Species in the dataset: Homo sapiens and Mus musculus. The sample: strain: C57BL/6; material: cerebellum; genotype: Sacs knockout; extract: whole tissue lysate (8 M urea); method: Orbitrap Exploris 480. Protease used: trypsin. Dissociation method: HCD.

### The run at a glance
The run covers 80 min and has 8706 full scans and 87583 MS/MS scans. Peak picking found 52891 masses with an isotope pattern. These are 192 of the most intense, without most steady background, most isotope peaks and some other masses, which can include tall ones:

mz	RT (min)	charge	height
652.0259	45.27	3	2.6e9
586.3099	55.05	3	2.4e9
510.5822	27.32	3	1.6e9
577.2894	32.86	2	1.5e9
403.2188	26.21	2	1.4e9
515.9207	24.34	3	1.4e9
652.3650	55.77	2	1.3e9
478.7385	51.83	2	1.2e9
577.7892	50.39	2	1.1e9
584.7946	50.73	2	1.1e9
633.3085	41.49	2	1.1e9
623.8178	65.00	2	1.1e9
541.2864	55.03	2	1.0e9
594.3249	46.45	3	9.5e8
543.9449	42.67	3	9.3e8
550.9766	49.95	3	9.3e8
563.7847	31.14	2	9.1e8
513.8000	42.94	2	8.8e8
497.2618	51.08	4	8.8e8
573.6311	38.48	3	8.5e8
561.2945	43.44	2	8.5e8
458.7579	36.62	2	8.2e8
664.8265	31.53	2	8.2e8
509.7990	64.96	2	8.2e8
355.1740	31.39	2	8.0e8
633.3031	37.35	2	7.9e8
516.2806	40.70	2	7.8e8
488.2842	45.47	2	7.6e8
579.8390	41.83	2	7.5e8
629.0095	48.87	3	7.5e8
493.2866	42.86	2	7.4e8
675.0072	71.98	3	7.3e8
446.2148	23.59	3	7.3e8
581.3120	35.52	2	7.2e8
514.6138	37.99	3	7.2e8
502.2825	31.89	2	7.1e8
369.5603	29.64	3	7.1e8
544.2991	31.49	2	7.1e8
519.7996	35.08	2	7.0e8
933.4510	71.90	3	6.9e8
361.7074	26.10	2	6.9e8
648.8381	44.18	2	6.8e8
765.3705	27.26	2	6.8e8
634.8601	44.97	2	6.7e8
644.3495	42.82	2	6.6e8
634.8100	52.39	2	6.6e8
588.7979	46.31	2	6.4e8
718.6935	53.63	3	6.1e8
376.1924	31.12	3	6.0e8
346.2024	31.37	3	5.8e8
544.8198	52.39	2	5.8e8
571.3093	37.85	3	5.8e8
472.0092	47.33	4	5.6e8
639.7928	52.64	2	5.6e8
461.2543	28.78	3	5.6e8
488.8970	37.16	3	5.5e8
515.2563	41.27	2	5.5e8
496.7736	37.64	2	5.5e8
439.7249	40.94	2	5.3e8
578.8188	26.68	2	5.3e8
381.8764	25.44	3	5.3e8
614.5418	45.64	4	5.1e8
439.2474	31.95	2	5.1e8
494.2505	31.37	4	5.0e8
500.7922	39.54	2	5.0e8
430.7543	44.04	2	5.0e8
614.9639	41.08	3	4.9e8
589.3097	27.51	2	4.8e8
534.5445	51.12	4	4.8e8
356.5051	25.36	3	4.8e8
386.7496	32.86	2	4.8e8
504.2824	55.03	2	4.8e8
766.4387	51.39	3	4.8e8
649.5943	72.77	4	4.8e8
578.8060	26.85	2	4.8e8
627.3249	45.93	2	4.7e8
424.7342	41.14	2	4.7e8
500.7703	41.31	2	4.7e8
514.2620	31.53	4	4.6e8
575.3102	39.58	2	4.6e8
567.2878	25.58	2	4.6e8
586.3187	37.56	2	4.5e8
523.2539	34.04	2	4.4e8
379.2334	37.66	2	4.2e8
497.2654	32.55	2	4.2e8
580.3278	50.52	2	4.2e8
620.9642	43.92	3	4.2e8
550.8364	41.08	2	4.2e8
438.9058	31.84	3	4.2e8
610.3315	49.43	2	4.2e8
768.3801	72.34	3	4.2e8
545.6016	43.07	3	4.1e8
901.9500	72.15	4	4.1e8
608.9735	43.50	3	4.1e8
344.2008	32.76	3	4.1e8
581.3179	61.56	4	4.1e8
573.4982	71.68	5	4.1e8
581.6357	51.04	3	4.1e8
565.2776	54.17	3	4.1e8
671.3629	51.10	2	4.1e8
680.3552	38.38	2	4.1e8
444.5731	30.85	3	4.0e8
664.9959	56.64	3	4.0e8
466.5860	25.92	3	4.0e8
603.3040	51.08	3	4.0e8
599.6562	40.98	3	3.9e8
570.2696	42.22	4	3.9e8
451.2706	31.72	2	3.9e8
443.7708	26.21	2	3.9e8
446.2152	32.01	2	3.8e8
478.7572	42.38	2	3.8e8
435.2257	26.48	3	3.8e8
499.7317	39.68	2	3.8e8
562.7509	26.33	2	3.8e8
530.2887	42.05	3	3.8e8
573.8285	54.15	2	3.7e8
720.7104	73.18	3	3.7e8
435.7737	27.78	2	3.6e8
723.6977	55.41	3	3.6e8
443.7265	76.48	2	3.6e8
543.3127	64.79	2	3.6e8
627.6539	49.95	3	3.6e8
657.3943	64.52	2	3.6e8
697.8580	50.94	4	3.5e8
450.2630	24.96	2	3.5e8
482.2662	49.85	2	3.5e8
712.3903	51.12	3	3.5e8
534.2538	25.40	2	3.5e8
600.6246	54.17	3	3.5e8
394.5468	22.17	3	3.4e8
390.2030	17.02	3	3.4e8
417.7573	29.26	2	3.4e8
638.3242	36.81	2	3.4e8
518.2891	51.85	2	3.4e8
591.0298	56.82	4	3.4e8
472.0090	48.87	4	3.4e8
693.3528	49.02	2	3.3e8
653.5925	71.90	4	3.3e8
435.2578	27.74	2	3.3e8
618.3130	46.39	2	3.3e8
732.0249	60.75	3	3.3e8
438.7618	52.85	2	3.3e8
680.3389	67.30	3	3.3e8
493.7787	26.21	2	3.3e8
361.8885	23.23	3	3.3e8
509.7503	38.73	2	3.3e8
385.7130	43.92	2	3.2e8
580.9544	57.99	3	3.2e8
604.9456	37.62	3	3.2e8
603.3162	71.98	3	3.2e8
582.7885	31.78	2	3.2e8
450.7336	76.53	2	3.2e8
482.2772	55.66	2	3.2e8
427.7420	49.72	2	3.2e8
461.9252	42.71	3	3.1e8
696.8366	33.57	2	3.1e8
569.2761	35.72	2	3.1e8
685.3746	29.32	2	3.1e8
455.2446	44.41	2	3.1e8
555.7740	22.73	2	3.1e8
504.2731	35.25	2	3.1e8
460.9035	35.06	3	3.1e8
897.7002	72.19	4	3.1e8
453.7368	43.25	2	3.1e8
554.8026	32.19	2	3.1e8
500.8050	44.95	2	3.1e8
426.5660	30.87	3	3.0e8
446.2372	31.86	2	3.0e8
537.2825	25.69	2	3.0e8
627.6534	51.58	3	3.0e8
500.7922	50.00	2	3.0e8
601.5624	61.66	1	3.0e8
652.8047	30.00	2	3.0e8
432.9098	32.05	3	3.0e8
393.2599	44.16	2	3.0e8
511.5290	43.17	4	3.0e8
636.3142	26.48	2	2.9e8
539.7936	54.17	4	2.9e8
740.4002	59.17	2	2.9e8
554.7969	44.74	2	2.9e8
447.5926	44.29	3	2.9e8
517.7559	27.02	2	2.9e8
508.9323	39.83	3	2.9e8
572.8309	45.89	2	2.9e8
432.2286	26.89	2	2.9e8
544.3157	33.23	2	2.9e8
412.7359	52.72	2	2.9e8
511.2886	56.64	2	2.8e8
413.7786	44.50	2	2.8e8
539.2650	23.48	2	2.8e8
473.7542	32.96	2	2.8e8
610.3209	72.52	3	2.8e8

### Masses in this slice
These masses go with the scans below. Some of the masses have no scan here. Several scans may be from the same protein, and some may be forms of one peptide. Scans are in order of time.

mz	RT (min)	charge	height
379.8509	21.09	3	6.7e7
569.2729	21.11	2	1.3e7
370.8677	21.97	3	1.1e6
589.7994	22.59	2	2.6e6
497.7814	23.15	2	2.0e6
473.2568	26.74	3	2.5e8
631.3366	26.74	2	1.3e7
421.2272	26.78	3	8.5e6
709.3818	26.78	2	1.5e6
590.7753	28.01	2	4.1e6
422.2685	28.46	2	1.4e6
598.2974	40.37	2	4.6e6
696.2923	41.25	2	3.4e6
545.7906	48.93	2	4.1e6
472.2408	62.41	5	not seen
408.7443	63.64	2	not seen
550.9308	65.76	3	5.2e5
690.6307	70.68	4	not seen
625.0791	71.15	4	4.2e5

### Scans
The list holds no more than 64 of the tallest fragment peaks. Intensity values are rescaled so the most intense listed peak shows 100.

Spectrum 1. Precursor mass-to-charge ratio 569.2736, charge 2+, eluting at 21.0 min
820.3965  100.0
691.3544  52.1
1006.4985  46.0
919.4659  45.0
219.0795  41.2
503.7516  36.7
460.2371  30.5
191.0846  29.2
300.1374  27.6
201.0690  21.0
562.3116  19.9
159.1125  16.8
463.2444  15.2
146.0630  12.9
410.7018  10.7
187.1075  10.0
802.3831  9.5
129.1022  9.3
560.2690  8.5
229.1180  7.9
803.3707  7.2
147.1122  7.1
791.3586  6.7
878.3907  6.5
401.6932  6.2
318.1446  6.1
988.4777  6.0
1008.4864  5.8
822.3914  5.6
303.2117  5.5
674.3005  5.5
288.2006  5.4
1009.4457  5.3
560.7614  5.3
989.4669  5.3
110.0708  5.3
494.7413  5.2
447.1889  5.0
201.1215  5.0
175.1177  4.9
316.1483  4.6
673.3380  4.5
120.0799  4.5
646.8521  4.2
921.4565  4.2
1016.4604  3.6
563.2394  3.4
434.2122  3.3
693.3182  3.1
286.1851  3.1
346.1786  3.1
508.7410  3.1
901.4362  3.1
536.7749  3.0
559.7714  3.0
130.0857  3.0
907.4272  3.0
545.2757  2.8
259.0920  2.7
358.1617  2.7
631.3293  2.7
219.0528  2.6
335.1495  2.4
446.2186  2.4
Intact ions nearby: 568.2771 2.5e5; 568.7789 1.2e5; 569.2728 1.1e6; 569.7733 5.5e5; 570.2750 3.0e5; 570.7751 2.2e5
Assignment: MSVEEVC[+57.0215]RK (99%)
From: Sodium/potassium-transporting ATPase subunit alpha-3 (Atp1a3, Q6PIC6)
Fragment annotation:
- 129.1022: y1-H2O
- 130.0857: y1-NH3
- 147.1122: y1
- 159.1125: int. SV-CO
- 187.1075: int. SV
- 191.0846: a2
- 201.0690: b2-H2O
- 201.1215: int. VE-CO
- 219.0795: b2
- 229.1180: int. VE
- 259.0920: int. EE
- 286.1851: y2-NH3
- 300.1374: b3-H2O
- 303.2117: y2
- 316.1483: int. SVE
- 318.1446: b3
- 346.1786: y5^2
- 358.1617: int. VEE
- 401.6932: y6-H2O^2
- 410.7018: y6^2
- 446.2186: y3-NH3
- 447.1889: b4
- 460.2371: y7^2
- 463.2444: y3
- 494.7413: y8-H2O^2
- 503.7516: y8^2
- 560.2690: parent-H2O^2
- 560.7614: parent-NH3^2
- 562.3116: y4
- 673.3380: y5-H2O
- 691.3544: y5
- 802.3831: y6-H2O
- 803.3707: y6-NH3
- 820.3965: y6
- 919.4659: y7
- 988.4777: y8-H2O
- 989.4669: y8-NH3
- 1006.4985: y8

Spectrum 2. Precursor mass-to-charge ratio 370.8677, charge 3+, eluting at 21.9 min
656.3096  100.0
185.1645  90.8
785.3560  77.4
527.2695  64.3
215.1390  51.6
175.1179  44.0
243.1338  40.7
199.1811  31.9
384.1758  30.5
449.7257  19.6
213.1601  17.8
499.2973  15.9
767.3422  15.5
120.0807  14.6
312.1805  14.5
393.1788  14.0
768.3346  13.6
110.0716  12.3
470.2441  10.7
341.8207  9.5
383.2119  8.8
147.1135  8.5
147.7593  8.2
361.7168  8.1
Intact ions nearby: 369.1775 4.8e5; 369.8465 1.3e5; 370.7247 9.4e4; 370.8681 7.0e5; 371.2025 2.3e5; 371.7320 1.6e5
Assignment: VLLEEGSAHR (99%)
From: Ubiquitin-like protein 4A (Ubl4a, P21126)
Fragment annotation:
- 110.0716: Imm-H
- 175.1179: y1
- 185.1645: a2
- 213.1601: b2
- 215.1390: int. LE-CO
- 243.1338: int. LE
- 312.1805: y2
- 383.2119: y3
- 384.1758: y7-H2O^2
- 393.1788: y7^2
- 449.7257: y8^2
- 470.2441: y4
- 527.2695: y5
- 656.3096: y6
- 767.3422: y7-H2O
- 768.3346: y7-NH3
- 785.3560: y7

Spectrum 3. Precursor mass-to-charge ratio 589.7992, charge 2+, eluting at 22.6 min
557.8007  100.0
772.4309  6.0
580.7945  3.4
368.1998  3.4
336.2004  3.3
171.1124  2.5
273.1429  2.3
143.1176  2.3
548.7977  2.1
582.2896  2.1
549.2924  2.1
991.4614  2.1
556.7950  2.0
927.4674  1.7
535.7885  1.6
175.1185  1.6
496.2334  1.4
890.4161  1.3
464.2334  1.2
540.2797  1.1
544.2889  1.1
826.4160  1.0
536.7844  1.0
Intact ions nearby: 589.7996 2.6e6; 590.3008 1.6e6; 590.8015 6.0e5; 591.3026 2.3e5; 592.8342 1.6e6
Assignment: VATGDRTVM[+15.9949]GR (80%)
From: Sodium/potassium-transporting ATPase subunit alpha-3 (Atp1a3, Q6PIC6), if the peptide is right
Fragment annotation:
- 143.1176: a2
- 171.1124: b2
- 175.1185: y1
- 336.2004: y6-CH4SO^2
- 368.1998: y6^2
- 496.2334: y9-NH3^2
- 557.8007: parent-CH4SO^2
- 580.7945: parent-H2O^2
- 582.2896: b6-H2O
- 890.4161: y8-NH3
- 991.4614: y9-NH3

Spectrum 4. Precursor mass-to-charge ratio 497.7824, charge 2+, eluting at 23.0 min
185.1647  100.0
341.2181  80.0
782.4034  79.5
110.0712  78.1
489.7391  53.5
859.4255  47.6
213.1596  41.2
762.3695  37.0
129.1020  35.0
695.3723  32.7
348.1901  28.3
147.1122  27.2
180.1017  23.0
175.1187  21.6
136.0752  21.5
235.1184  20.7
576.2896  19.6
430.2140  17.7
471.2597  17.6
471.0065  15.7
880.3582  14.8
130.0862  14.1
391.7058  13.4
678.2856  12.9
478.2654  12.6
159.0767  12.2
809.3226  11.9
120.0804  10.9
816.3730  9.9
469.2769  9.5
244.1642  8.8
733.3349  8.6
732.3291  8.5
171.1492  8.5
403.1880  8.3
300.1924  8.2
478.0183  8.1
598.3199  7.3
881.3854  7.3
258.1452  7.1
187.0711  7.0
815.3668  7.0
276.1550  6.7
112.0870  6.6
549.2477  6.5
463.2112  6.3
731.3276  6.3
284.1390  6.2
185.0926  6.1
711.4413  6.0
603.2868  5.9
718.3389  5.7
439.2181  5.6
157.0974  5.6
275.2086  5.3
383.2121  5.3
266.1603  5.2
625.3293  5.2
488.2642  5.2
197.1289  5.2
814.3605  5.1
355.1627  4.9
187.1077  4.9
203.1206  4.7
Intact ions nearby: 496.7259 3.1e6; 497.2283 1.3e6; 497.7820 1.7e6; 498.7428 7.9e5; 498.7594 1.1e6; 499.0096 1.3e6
Assignment: LVSPEQPPK (99%)
From: Band 4.1-like protein 2 (Epb41l2, O70318)
Fragment annotation:
- 129.1020: y1-H2O
- 130.0862: y1-NH3
- 147.1122: y1
- 185.1647: a2
- 213.1596: b2
- 244.1642: y2
- 300.1924: b3
- 341.2181: y3
- 348.1901: y6^2
- 355.1627: int. PEQ
- 391.7058: y7^2
- 469.2769: y4
- 598.3199: y5
- 695.3723: y6
- 782.4034: y7

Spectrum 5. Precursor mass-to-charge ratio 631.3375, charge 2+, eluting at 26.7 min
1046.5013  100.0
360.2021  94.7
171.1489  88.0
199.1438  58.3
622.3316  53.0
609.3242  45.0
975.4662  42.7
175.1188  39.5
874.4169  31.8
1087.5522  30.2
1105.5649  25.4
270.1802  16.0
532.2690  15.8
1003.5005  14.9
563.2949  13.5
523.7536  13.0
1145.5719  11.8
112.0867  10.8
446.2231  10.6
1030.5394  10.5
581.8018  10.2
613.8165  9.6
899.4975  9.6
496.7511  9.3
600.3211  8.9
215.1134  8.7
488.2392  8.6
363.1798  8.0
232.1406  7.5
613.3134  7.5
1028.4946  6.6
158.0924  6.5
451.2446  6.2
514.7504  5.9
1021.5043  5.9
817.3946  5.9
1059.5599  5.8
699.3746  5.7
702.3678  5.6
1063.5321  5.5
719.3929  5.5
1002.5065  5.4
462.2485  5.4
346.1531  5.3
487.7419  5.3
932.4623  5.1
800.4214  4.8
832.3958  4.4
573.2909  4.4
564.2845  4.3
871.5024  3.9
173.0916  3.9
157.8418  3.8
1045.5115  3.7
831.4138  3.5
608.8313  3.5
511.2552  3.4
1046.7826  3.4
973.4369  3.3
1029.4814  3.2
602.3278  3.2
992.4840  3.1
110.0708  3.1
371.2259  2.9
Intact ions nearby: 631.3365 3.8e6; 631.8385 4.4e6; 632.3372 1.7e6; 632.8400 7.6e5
Assignment: VVATGDRTVMGR (99%)
From: Sodium/potassium-transporting ATPase subunit alpha-3 (Atp1a3, Q6PIC6)
Fragment annotation:
- 112.0867: Imm-R-NH3
- 158.0924: y1-NH3
- 171.1489: a2
- 173.0916: int. AT
- 175.1188: y1
- 199.1438: b2
- 215.1134: y2-NH3
- 232.1406: y2
- 270.1802: b3
- 346.1531: y3-NH3
- 360.2021: y6^2
- 363.1798: y3
- 371.2259: b4
- 446.2231: y8^2
- 462.2485: y4
- 487.7419: y9-H2O^2
- 488.2392: y9-NH3^2
- 496.7511: y9^2
- 523.7536: y10-NH3^2
- 532.2690: y10^2
- 563.2949: y5
- 573.2909: y11-NH3^2
- 581.8018: y11^2
- 622.3316: parent-H2O^2
- 699.3746: b7
- 702.3678: y6-NH3
- 719.3929: y6
- 800.4214: b8
- 817.3946: y7-NH3
- 871.5024: a9
- 874.4169: y8-NH3
- 899.4975: b9
- 975.4662: y9-NH3
- 992.4840: y9
- 1030.5394: b10
- 1045.5115: y10-H2O
- 1046.5013: y10-NH3
- 1059.5599: a11
- 1063.5321: y10
- 1087.5522: b11
- 1145.5719: y11-NH3

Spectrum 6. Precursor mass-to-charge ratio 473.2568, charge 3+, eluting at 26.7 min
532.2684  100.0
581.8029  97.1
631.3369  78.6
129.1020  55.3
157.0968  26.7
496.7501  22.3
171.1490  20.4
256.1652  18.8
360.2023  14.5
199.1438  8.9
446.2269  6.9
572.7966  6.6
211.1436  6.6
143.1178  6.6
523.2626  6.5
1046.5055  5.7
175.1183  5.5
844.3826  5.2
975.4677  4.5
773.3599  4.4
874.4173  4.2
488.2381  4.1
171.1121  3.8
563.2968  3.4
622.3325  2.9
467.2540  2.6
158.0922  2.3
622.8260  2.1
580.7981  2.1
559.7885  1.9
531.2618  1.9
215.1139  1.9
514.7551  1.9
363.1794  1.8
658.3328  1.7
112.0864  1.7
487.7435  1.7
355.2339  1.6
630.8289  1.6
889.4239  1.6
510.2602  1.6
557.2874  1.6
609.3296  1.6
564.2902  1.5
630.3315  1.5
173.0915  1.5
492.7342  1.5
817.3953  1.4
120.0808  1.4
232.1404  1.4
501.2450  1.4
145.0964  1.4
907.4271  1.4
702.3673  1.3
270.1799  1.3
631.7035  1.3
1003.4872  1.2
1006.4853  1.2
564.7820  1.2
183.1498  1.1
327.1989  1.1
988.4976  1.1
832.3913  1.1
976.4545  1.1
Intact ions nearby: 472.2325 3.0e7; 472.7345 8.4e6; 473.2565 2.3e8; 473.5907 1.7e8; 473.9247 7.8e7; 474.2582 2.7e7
Relative to scan 5, this peptide measures about 156.09 Da heavier. The two peak together, so the shorter may have broken off the longer in the ion source. Shared peaks include scan 5's y2, y3, y5, y6^2, y8^2, y9^2, y10^2 and y11^2. Shifted by that mass: that scan's b2 to 355.2339 (b4 here).
Assignment: GVVVATGDRTVMGR (99%)
From: Sodium/potassium-transporting ATPase subunit alpha-3 (Atp1a3, Q6PIC6)
Fragment annotation:
- 112.0864: Imm-R-NH3
- 129.1020: a2
- 143.1178: int. VA-CO
- 145.0964: int. AT-CO
- 157.0968: b2
- 158.0922: y1-NH3
- 171.1121: int. VA
- 171.1490: int. VV-CO
- 173.0915: int. AT
- 175.1183: y1
- 199.1438: int. VV
- 215.1139: y2-NH3
- 232.1404: y2
- 256.1652: b3
- 270.1799: int. VVA
- 355.2339: b4
- 360.2023: y6^2
- 363.1794: y3
- 446.2269: y8^2
- 467.2540: parent-H2O^3
- 487.7435: y9-H2O^2
- 488.2381: y9-NH3^2
- 496.7501: y9^2
- 523.2626: y10-H2O^2
- 532.2684: y10^2
- 563.2968: y5
- 572.7966: y11-H2O^2
- 581.8029: y11^2
- 622.3325: b13^2
- 622.8260: y12-NH3^2
- 631.3369: y12^2
- 702.3673: y6-NH3
- 817.3953: y7-NH3
- 874.4173: y8-NH3
- 975.4677: y9-NH3
- 1046.5055: y10-NH3

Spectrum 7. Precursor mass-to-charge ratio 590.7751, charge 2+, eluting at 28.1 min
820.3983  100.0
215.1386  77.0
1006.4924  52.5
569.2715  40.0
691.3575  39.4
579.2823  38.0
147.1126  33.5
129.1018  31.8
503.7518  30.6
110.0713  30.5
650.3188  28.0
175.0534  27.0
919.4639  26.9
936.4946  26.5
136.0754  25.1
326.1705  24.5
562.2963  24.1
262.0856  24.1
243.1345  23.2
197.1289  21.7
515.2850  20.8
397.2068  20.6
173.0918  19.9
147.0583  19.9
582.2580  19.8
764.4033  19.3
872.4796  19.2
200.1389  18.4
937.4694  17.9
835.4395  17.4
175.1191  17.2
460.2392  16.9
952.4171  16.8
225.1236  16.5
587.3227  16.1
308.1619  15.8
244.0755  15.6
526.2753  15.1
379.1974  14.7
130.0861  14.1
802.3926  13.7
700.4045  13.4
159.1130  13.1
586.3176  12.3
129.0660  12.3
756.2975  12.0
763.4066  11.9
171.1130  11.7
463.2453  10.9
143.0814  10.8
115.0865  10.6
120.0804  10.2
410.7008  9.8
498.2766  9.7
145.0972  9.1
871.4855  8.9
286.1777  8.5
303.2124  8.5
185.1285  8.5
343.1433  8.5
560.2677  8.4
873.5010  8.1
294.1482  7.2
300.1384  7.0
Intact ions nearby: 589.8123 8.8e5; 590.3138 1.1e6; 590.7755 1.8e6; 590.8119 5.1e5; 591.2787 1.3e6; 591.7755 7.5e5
Relative to scan 1, the neutral mass is about 43.00 Da heavier. The peaks in common include scan 1's y3, y5, y6, y6^2, y7, y7^2, y8 and y8^2. Moved by the same mass: scan 1's b2 to 262.0856.
Assignment: [+43.0058]-MSVEEVC[+57.0215]RK (90%)
From: Sodium/potassium-transporting ATPase subunit alpha-3 (Atp1a3, Q6PIC6)
Fragment annotation:
- 129.1018: y1-H2O
- 130.0861: y1-NH3
- 147.0583: a1
- 147.1126: y1
- 175.0534: b1
- 244.0755: b2-H2O
- 262.0856: b2
- 303.2124: y2
- 343.1433: b3-H2O
- 410.7008: y6^2
- 460.2392: y7^2
- 463.2453: y3
- 503.7518: y8^2
- 582.2580: parent-NH3^2
- 691.3575: y5
- 802.3926: y6-H2O
- 820.3983: y6
- 919.4639: y7
- 1006.4924: y8

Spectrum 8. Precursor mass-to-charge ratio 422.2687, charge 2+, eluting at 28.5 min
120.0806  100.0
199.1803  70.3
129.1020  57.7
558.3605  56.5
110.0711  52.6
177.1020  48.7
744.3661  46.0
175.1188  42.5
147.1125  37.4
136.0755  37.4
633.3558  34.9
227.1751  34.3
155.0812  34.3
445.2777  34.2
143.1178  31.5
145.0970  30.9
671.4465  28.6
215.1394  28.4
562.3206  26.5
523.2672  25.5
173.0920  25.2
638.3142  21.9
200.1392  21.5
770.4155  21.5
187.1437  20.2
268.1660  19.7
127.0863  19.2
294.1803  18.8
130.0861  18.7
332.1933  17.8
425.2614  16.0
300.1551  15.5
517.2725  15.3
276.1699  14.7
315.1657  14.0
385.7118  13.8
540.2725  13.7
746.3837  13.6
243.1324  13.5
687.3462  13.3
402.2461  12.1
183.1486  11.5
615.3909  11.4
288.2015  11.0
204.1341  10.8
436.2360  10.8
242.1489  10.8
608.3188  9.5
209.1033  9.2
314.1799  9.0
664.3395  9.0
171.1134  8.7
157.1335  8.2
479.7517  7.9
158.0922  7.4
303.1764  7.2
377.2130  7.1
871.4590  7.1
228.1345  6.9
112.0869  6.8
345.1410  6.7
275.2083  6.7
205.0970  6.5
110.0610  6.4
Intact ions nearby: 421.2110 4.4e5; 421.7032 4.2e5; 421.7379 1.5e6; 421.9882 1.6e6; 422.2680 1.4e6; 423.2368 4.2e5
Assignment: ATILLQGK (99%)
From: Sodium/potassium-transporting ATPase subunit alpha-3 (Atp1a3, Q6PIC6)
Fragment annotation:
- 129.1020: y1-H2O
- 130.0861: y1-NH3
- 145.0970: a2
- 147.1125: y1
- 155.0812: b2-H2O
- 173.0920: b2
- 204.1341: y2
- 268.1660: b3-H2O
- 314.1799: y3-H2O
- 315.1657: y3-NH3
- 332.1933: y3
- 445.2777: y4
- 558.3605: y5
- 671.4465: y6

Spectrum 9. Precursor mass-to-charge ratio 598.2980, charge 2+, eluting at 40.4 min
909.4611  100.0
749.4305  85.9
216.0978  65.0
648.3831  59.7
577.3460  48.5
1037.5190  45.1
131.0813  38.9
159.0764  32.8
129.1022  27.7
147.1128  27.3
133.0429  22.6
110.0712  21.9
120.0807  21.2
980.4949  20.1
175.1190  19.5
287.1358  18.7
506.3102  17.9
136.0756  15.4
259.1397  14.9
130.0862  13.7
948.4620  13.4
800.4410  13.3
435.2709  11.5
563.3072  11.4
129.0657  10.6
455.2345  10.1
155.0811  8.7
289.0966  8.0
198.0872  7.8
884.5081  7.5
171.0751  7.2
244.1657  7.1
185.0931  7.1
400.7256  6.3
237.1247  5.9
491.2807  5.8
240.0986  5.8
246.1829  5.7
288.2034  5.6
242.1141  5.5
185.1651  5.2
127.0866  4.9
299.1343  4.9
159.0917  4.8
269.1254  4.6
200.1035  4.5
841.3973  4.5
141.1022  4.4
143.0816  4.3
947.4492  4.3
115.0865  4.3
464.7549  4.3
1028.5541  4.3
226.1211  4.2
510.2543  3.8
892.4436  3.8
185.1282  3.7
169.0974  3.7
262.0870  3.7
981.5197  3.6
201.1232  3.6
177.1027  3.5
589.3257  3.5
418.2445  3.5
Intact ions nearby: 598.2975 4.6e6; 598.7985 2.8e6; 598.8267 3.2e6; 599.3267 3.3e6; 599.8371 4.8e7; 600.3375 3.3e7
Assignment: SAGAC[+57.0215]TAAAFLR (99%)
From: Cytosol aminopeptidase (Lap3, Q9CPY7)
Fragment annotation:
- 115.0865: int. AA-CO
- 120.0807: Imm-F
- 129.0657: int. AG
- 131.0813: a2
- 133.0429: Imm-C(cam)
- 143.0816: int. AA
- 159.0764: b2
- 175.1190: y1
- 198.0872: b3-H2O
- 200.1035: int. AGA
- 216.0978: b3
- 259.1397: a4
- 262.0870: int. C[+57.0215]T
- 269.1254: b4-H2O
- 287.1358: b4
- 288.2034: y2
- 289.0966: int. GAC[+57.0215]
- 418.2445: y3-NH3
- 435.2709: y3
- 455.2345: y8^2
- 506.3102: y4
- 510.2543: y10-H2O^2
- 577.3460: y5
- 648.3831: y6
- 749.4305: y7
- 909.4611: y8
- 980.4949: y9
- 1037.5190: y10

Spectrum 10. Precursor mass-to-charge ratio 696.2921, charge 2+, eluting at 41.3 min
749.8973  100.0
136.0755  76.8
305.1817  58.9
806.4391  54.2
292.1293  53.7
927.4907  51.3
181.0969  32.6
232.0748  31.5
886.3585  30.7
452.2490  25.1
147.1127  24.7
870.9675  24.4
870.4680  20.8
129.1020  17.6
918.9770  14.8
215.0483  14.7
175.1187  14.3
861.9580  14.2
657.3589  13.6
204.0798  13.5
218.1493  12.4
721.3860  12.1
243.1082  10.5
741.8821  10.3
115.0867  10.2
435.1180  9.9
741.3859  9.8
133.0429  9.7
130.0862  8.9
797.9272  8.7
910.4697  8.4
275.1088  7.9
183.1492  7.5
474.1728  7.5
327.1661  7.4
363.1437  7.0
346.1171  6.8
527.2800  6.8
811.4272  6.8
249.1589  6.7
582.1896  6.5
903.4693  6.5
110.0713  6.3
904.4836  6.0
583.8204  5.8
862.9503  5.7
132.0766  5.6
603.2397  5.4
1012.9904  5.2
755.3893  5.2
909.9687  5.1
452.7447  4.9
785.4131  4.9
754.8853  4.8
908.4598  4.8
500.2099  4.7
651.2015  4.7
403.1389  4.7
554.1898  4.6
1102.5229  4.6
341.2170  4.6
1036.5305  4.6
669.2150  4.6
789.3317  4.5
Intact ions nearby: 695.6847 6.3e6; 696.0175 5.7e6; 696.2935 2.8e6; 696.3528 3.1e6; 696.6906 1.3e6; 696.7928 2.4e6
Assignment: YQVDPDAC[+47.9847]FSAK (90%)
From: Non-selective voltage-gated ion channel VDAC1 (Vdac1, Q60932)
Fragment annotation:
- 129.1020: y1-H2O
- 130.0862: y1-NH3
- 136.0755: Imm-Y
- 147.1127: y1
- 218.1493: y2
- 292.1293: b2
- 305.1817: y3
- 435.1180: int. PDAC[+47.9847]
- 452.2490: y4
- 603.2397: y5
- 669.2150: int. PDAC[+47.9847]FS
- 789.3317: b7
- 886.3585: y8

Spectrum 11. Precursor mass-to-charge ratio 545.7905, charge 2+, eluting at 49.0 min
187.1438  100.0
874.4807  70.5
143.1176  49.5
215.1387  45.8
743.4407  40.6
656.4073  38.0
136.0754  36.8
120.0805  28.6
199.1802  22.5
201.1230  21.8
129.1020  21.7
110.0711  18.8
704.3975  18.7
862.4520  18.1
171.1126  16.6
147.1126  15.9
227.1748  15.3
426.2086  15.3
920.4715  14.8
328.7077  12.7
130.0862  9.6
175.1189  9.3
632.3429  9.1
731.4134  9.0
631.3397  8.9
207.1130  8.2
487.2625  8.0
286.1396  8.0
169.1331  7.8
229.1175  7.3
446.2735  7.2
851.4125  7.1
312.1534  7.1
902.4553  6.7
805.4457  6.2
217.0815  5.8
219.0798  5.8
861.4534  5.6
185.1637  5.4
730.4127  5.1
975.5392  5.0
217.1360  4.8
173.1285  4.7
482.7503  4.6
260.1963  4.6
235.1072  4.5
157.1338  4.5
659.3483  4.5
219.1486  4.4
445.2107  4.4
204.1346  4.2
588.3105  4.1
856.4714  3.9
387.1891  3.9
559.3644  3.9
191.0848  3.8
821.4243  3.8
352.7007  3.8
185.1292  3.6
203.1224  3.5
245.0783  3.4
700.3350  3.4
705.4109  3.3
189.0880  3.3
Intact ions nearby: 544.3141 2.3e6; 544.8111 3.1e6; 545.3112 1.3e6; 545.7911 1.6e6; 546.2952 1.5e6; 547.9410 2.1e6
Assignment: GLDTPAFELK (99%)
From: Histidine--tRNA ligase, mitochondrial (Hars2, Q99KK9)
Fragment annotation:
- 120.0805: Imm-F
- 129.1020: y1-H2O
- 130.0862: y1-NH3
- 143.1176: a2
- 147.1126: y1
- 171.1126: b2
- 260.1963: y2
- 286.1396: b3
- 352.7007: y6^2
- 387.1891: b4
- 445.2107: int. PAFE
- 704.3975: y6
- 805.4457: y7
- 902.4553: y8-H2O
- 920.4715: y8
Likely also present: TLMSPLGITR, charge 2, m/z 544.81; its peaks: y1 175.1189, b2 215.1387, y4 446.2735, y6 656.4073, y7 743.4407, y8 874.4807

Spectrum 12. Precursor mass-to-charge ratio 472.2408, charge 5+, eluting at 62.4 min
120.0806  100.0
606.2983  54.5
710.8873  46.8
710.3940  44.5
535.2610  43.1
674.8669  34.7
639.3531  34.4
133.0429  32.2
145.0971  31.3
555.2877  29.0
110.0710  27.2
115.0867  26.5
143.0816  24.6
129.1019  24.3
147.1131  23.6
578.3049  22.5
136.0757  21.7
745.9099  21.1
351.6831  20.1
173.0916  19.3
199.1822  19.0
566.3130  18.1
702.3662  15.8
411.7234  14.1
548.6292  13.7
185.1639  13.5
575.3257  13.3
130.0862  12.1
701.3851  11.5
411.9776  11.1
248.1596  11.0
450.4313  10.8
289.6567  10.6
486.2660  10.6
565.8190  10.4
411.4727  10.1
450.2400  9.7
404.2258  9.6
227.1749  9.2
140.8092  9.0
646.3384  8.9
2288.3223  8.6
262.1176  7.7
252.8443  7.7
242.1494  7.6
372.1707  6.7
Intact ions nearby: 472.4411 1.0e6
Assignment: YRSAGAC[+57.0215]TAAAFLREFVTHTK (99%)
From: Cytosol aminopeptidase (Lap3, Q9CPY7)
Fragment annotation:
- 110.0710: Imm-H
- 115.0867: int. AA-CO
- 120.0806: Imm-F
- 129.1019: y1-H2O
- 130.0862: y1-NH3
- 133.0429: Imm-C(cam)
- 136.0757: Imm-Y
- 143.0816: int. AA
- 145.0971: int. TA-CO
- 147.1131: y1
- 173.0916: int. TA
- 248.1596: y2
- 486.2660: y4
- 535.2610: b5
- 565.8190: y9^2
- 578.3049: a6
- 606.2983: b6
- 639.3531: y10^2
- 674.8669: y11^2
- 701.3851: y12-H2O^2
- 710.3940: y12^2
- 745.9099: y13^2

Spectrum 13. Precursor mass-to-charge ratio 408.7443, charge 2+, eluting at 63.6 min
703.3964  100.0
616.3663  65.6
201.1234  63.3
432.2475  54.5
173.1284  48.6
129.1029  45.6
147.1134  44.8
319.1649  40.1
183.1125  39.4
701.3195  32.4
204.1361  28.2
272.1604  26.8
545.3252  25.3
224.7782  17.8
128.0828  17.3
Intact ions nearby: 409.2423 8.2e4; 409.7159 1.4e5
Assignment: LSALLDGK (70%); else LSALIDGK (30%)
From: Non-selective voltage-gated ion channel VDAC1 (Vdac1, Q60932) (or a close relative)
Fragment annotation, taking the likeliest candidate:
- 129.1029: y1-H2O
- 147.1134: y1
- 173.1284: a2
- 183.1125: b2-H2O
- 201.1234: b2
- 204.1361: y2
- 272.1604: b3
- 319.1649: y3
- 432.2475: y4
- 545.3252: y5
- 616.3663: y6
- 703.3964: y7

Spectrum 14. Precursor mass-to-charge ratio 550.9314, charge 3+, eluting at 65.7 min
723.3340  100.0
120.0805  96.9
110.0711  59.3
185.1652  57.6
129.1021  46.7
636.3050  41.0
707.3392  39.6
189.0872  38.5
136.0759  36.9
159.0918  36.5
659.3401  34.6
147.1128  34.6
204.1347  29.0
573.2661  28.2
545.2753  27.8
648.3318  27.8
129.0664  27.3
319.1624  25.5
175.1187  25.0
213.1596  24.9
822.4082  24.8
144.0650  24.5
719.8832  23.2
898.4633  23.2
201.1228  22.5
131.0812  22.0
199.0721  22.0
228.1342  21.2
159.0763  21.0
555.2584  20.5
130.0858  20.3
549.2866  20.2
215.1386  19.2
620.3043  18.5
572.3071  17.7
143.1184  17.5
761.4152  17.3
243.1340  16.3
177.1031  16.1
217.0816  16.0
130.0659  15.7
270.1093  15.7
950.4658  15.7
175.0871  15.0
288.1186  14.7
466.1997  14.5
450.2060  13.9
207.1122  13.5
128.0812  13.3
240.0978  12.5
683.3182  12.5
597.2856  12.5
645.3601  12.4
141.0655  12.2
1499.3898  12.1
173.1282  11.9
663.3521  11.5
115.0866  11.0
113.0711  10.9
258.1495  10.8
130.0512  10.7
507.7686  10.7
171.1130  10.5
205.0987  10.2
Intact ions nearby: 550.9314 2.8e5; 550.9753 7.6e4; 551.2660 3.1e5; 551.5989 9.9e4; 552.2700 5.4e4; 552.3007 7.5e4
Assignment: ASEWVQQVSGLM[+15.9949]DGK (99%)
From: Alanine--tRNA ligase, cytoplasmic (Aars1, Q8BGQ7)
Fragment annotation:
- 129.1021: y1-H2O
- 130.0858: y1-NH3
- 131.0812: a2
- 141.0655: b2-H2O
- 147.1128: y1
- 159.0763: b2
- 159.0918: Imm-W
- 204.1347: y2
- 270.1093: b3-H2O
- 288.1186: b3
- 319.1624: y3
- 466.1997: y4
- 545.2753: a5
- 555.2584: b5-H2O
- 572.3071: y6-CH4SO
- 573.2661: b5
- 636.3050: y6
- 659.3401: y7-CH4SO
- 683.3182: b6-H2O
- 723.3340: y7
- 822.4082: y8
- 950.4658: y9

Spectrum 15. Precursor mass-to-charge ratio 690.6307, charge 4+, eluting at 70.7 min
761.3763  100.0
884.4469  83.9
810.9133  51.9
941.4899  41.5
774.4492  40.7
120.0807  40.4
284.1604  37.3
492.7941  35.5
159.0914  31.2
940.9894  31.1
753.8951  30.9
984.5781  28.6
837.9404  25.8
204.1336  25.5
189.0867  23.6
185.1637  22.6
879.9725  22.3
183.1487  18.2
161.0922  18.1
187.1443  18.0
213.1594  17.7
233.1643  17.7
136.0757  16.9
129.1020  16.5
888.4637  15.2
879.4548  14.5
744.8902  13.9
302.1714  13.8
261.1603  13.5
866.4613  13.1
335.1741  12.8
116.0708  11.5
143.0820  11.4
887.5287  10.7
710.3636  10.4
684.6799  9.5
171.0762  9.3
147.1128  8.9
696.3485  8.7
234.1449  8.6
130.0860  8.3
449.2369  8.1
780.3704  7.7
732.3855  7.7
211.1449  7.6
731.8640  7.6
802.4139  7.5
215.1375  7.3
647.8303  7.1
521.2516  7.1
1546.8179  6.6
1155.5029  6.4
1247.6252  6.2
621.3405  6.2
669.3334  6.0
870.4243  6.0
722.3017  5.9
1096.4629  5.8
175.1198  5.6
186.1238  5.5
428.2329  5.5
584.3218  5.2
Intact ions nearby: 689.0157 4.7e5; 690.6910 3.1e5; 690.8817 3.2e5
Assignment: VLLEEGSAHRLVDSPATPIWQLISK (90%)
From: Ubiquitin-like protein 4A (Ubl4a, P21126)
Fragment annotation:
- 129.1020: y1-H2O
- 130.0860: y1-NH3
- 147.1128: y1
- 159.0914: Imm-W
- 185.1637: a2
- 213.1594: b2
- 234.1449: y2
- 492.7941: y8^2
- 584.3218: b5
- 710.3636: b7-H2O
- 744.8902: b14-H2O^2
- 753.8951: b14^2
- 774.4492: y6
- 802.4139: b15^2
- 837.9404: b16^2
- 879.4548: b17-H2O^2
- 887.5287: y7
- 888.4637: b17^2
- 984.5781: y8

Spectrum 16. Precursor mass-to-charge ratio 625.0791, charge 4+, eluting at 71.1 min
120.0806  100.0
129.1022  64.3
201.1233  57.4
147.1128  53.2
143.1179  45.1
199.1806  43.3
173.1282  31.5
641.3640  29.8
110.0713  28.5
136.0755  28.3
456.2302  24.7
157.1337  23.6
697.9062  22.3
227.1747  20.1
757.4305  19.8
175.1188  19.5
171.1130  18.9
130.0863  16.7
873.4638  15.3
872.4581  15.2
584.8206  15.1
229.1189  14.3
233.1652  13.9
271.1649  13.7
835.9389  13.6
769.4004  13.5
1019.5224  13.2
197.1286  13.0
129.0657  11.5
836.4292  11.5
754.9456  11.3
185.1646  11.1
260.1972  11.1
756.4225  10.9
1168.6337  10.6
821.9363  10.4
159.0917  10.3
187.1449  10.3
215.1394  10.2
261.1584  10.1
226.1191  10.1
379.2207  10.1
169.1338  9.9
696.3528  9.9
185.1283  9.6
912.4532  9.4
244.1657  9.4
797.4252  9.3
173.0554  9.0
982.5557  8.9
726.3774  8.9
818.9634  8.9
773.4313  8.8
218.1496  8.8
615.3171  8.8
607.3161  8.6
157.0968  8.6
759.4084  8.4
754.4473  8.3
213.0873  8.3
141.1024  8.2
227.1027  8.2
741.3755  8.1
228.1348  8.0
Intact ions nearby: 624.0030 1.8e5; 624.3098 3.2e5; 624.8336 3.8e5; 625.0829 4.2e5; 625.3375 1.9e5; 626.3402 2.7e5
Assignment: LIANDDM[+15.9949]AELLLGESKLEQHLK at M+1 (80%); else LIAN[+0.9840]DDM[+15.9949]AELLLGESKLEQHLK (10%)
From: Tetratricopeptide repeat protein 7B (Ttc7b, E9Q6P5)
Fragment annotation, taking the likeliest candidate:
- 110.0713: Imm-H
- 129.1022: y1-H2O
- 130.0863: y1-NH3
- 147.1128: y1
- 199.1806: a2
- 227.1747: b2
- 260.1972: y2
- 584.8206: y10^2
- 641.3640: y11^2
- 697.9062: y12^2
- 754.4473: y13^2
- 754.9456: y13^2+i
- 818.9634: y14^2
- 1168.6337: y10

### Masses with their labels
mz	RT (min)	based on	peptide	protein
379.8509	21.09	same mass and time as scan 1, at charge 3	MSVEEVC[+57.0215]RK	Atp1a3
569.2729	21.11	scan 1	MSVEEVC[+57.0215]RK	Atp1a3
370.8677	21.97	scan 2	VLLEEGSAHR	Ubl4a
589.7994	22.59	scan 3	VATGDRTVM[+15.9949]GR (uncertain)	Atp1a3, if the peptide is right
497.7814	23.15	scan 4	LVSPEQPPK	Epb41l2
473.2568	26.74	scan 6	GVVVATGDRTVMGR	Atp1a3
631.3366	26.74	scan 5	VVATGDRTVMGR	Atp1a3
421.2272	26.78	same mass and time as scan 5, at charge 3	VVATGDRTVMGR	Atp1a3
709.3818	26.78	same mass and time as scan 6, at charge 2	GVVVATGDRTVMGR	Atp1a3
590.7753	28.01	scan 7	[+43.0058]-MSVEEVC[+57.0215]RK	Atp1a3
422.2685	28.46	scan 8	ATILLQGK	Atp1a3
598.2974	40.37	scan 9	SAGAC[+57.0215]TAAAFLR	Lap3
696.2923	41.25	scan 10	YQVDPDAC[+47.9847]FSAK	Vdac1
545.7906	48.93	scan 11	GLDTPAFELK	Hars2
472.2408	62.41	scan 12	YRSAGAC[+57.0215]TAAAFLREFVTHTK	Lap3
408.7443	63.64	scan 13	LSALLDGK (I or L uncertain)	Vdac1 (or a close relative)
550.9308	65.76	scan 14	ASEWVQQVSGLM[+15.9949]DGK	Aars1
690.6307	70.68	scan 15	VLLEEGSAHRLVDSPATPIWQLISK	Ubl4a
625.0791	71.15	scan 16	LIANDDM[+15.9949]AELLLGESKLEQHLK at M+1 (uncertain)	Ttc7b

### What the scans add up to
- Scans 1, 5, 6, 7 and 8: 4 peptides of Sodium/potassium-transporting ATPase subunit alpha-3 (Atp1a3, Q6PIC6). These scans cover residues 36-44, 246-259 and 509-516 of its 1013 residues. Scan 3 may belong here too.
- Scans 2 and 15: 2 peptides of Ubiquitin-like protein 4A (Ubl4a, P21126). These scans cover residues 77-101 of its 157 residues.
- Scans 9 and 12: 2 peptides of Cytosol aminopeptidase (Lap3, Q9CPY7). These scans cover residues 456-476 of its 519 residues.
- Scans 10 and 13: 2 peptides of Non-selective voltage-gated ion channel VDAC1 (Vdac1, Q60932). These scans cover residues 238-249 and 272-279 of its 296 residues. 1 of the peptides could also come from a close relative.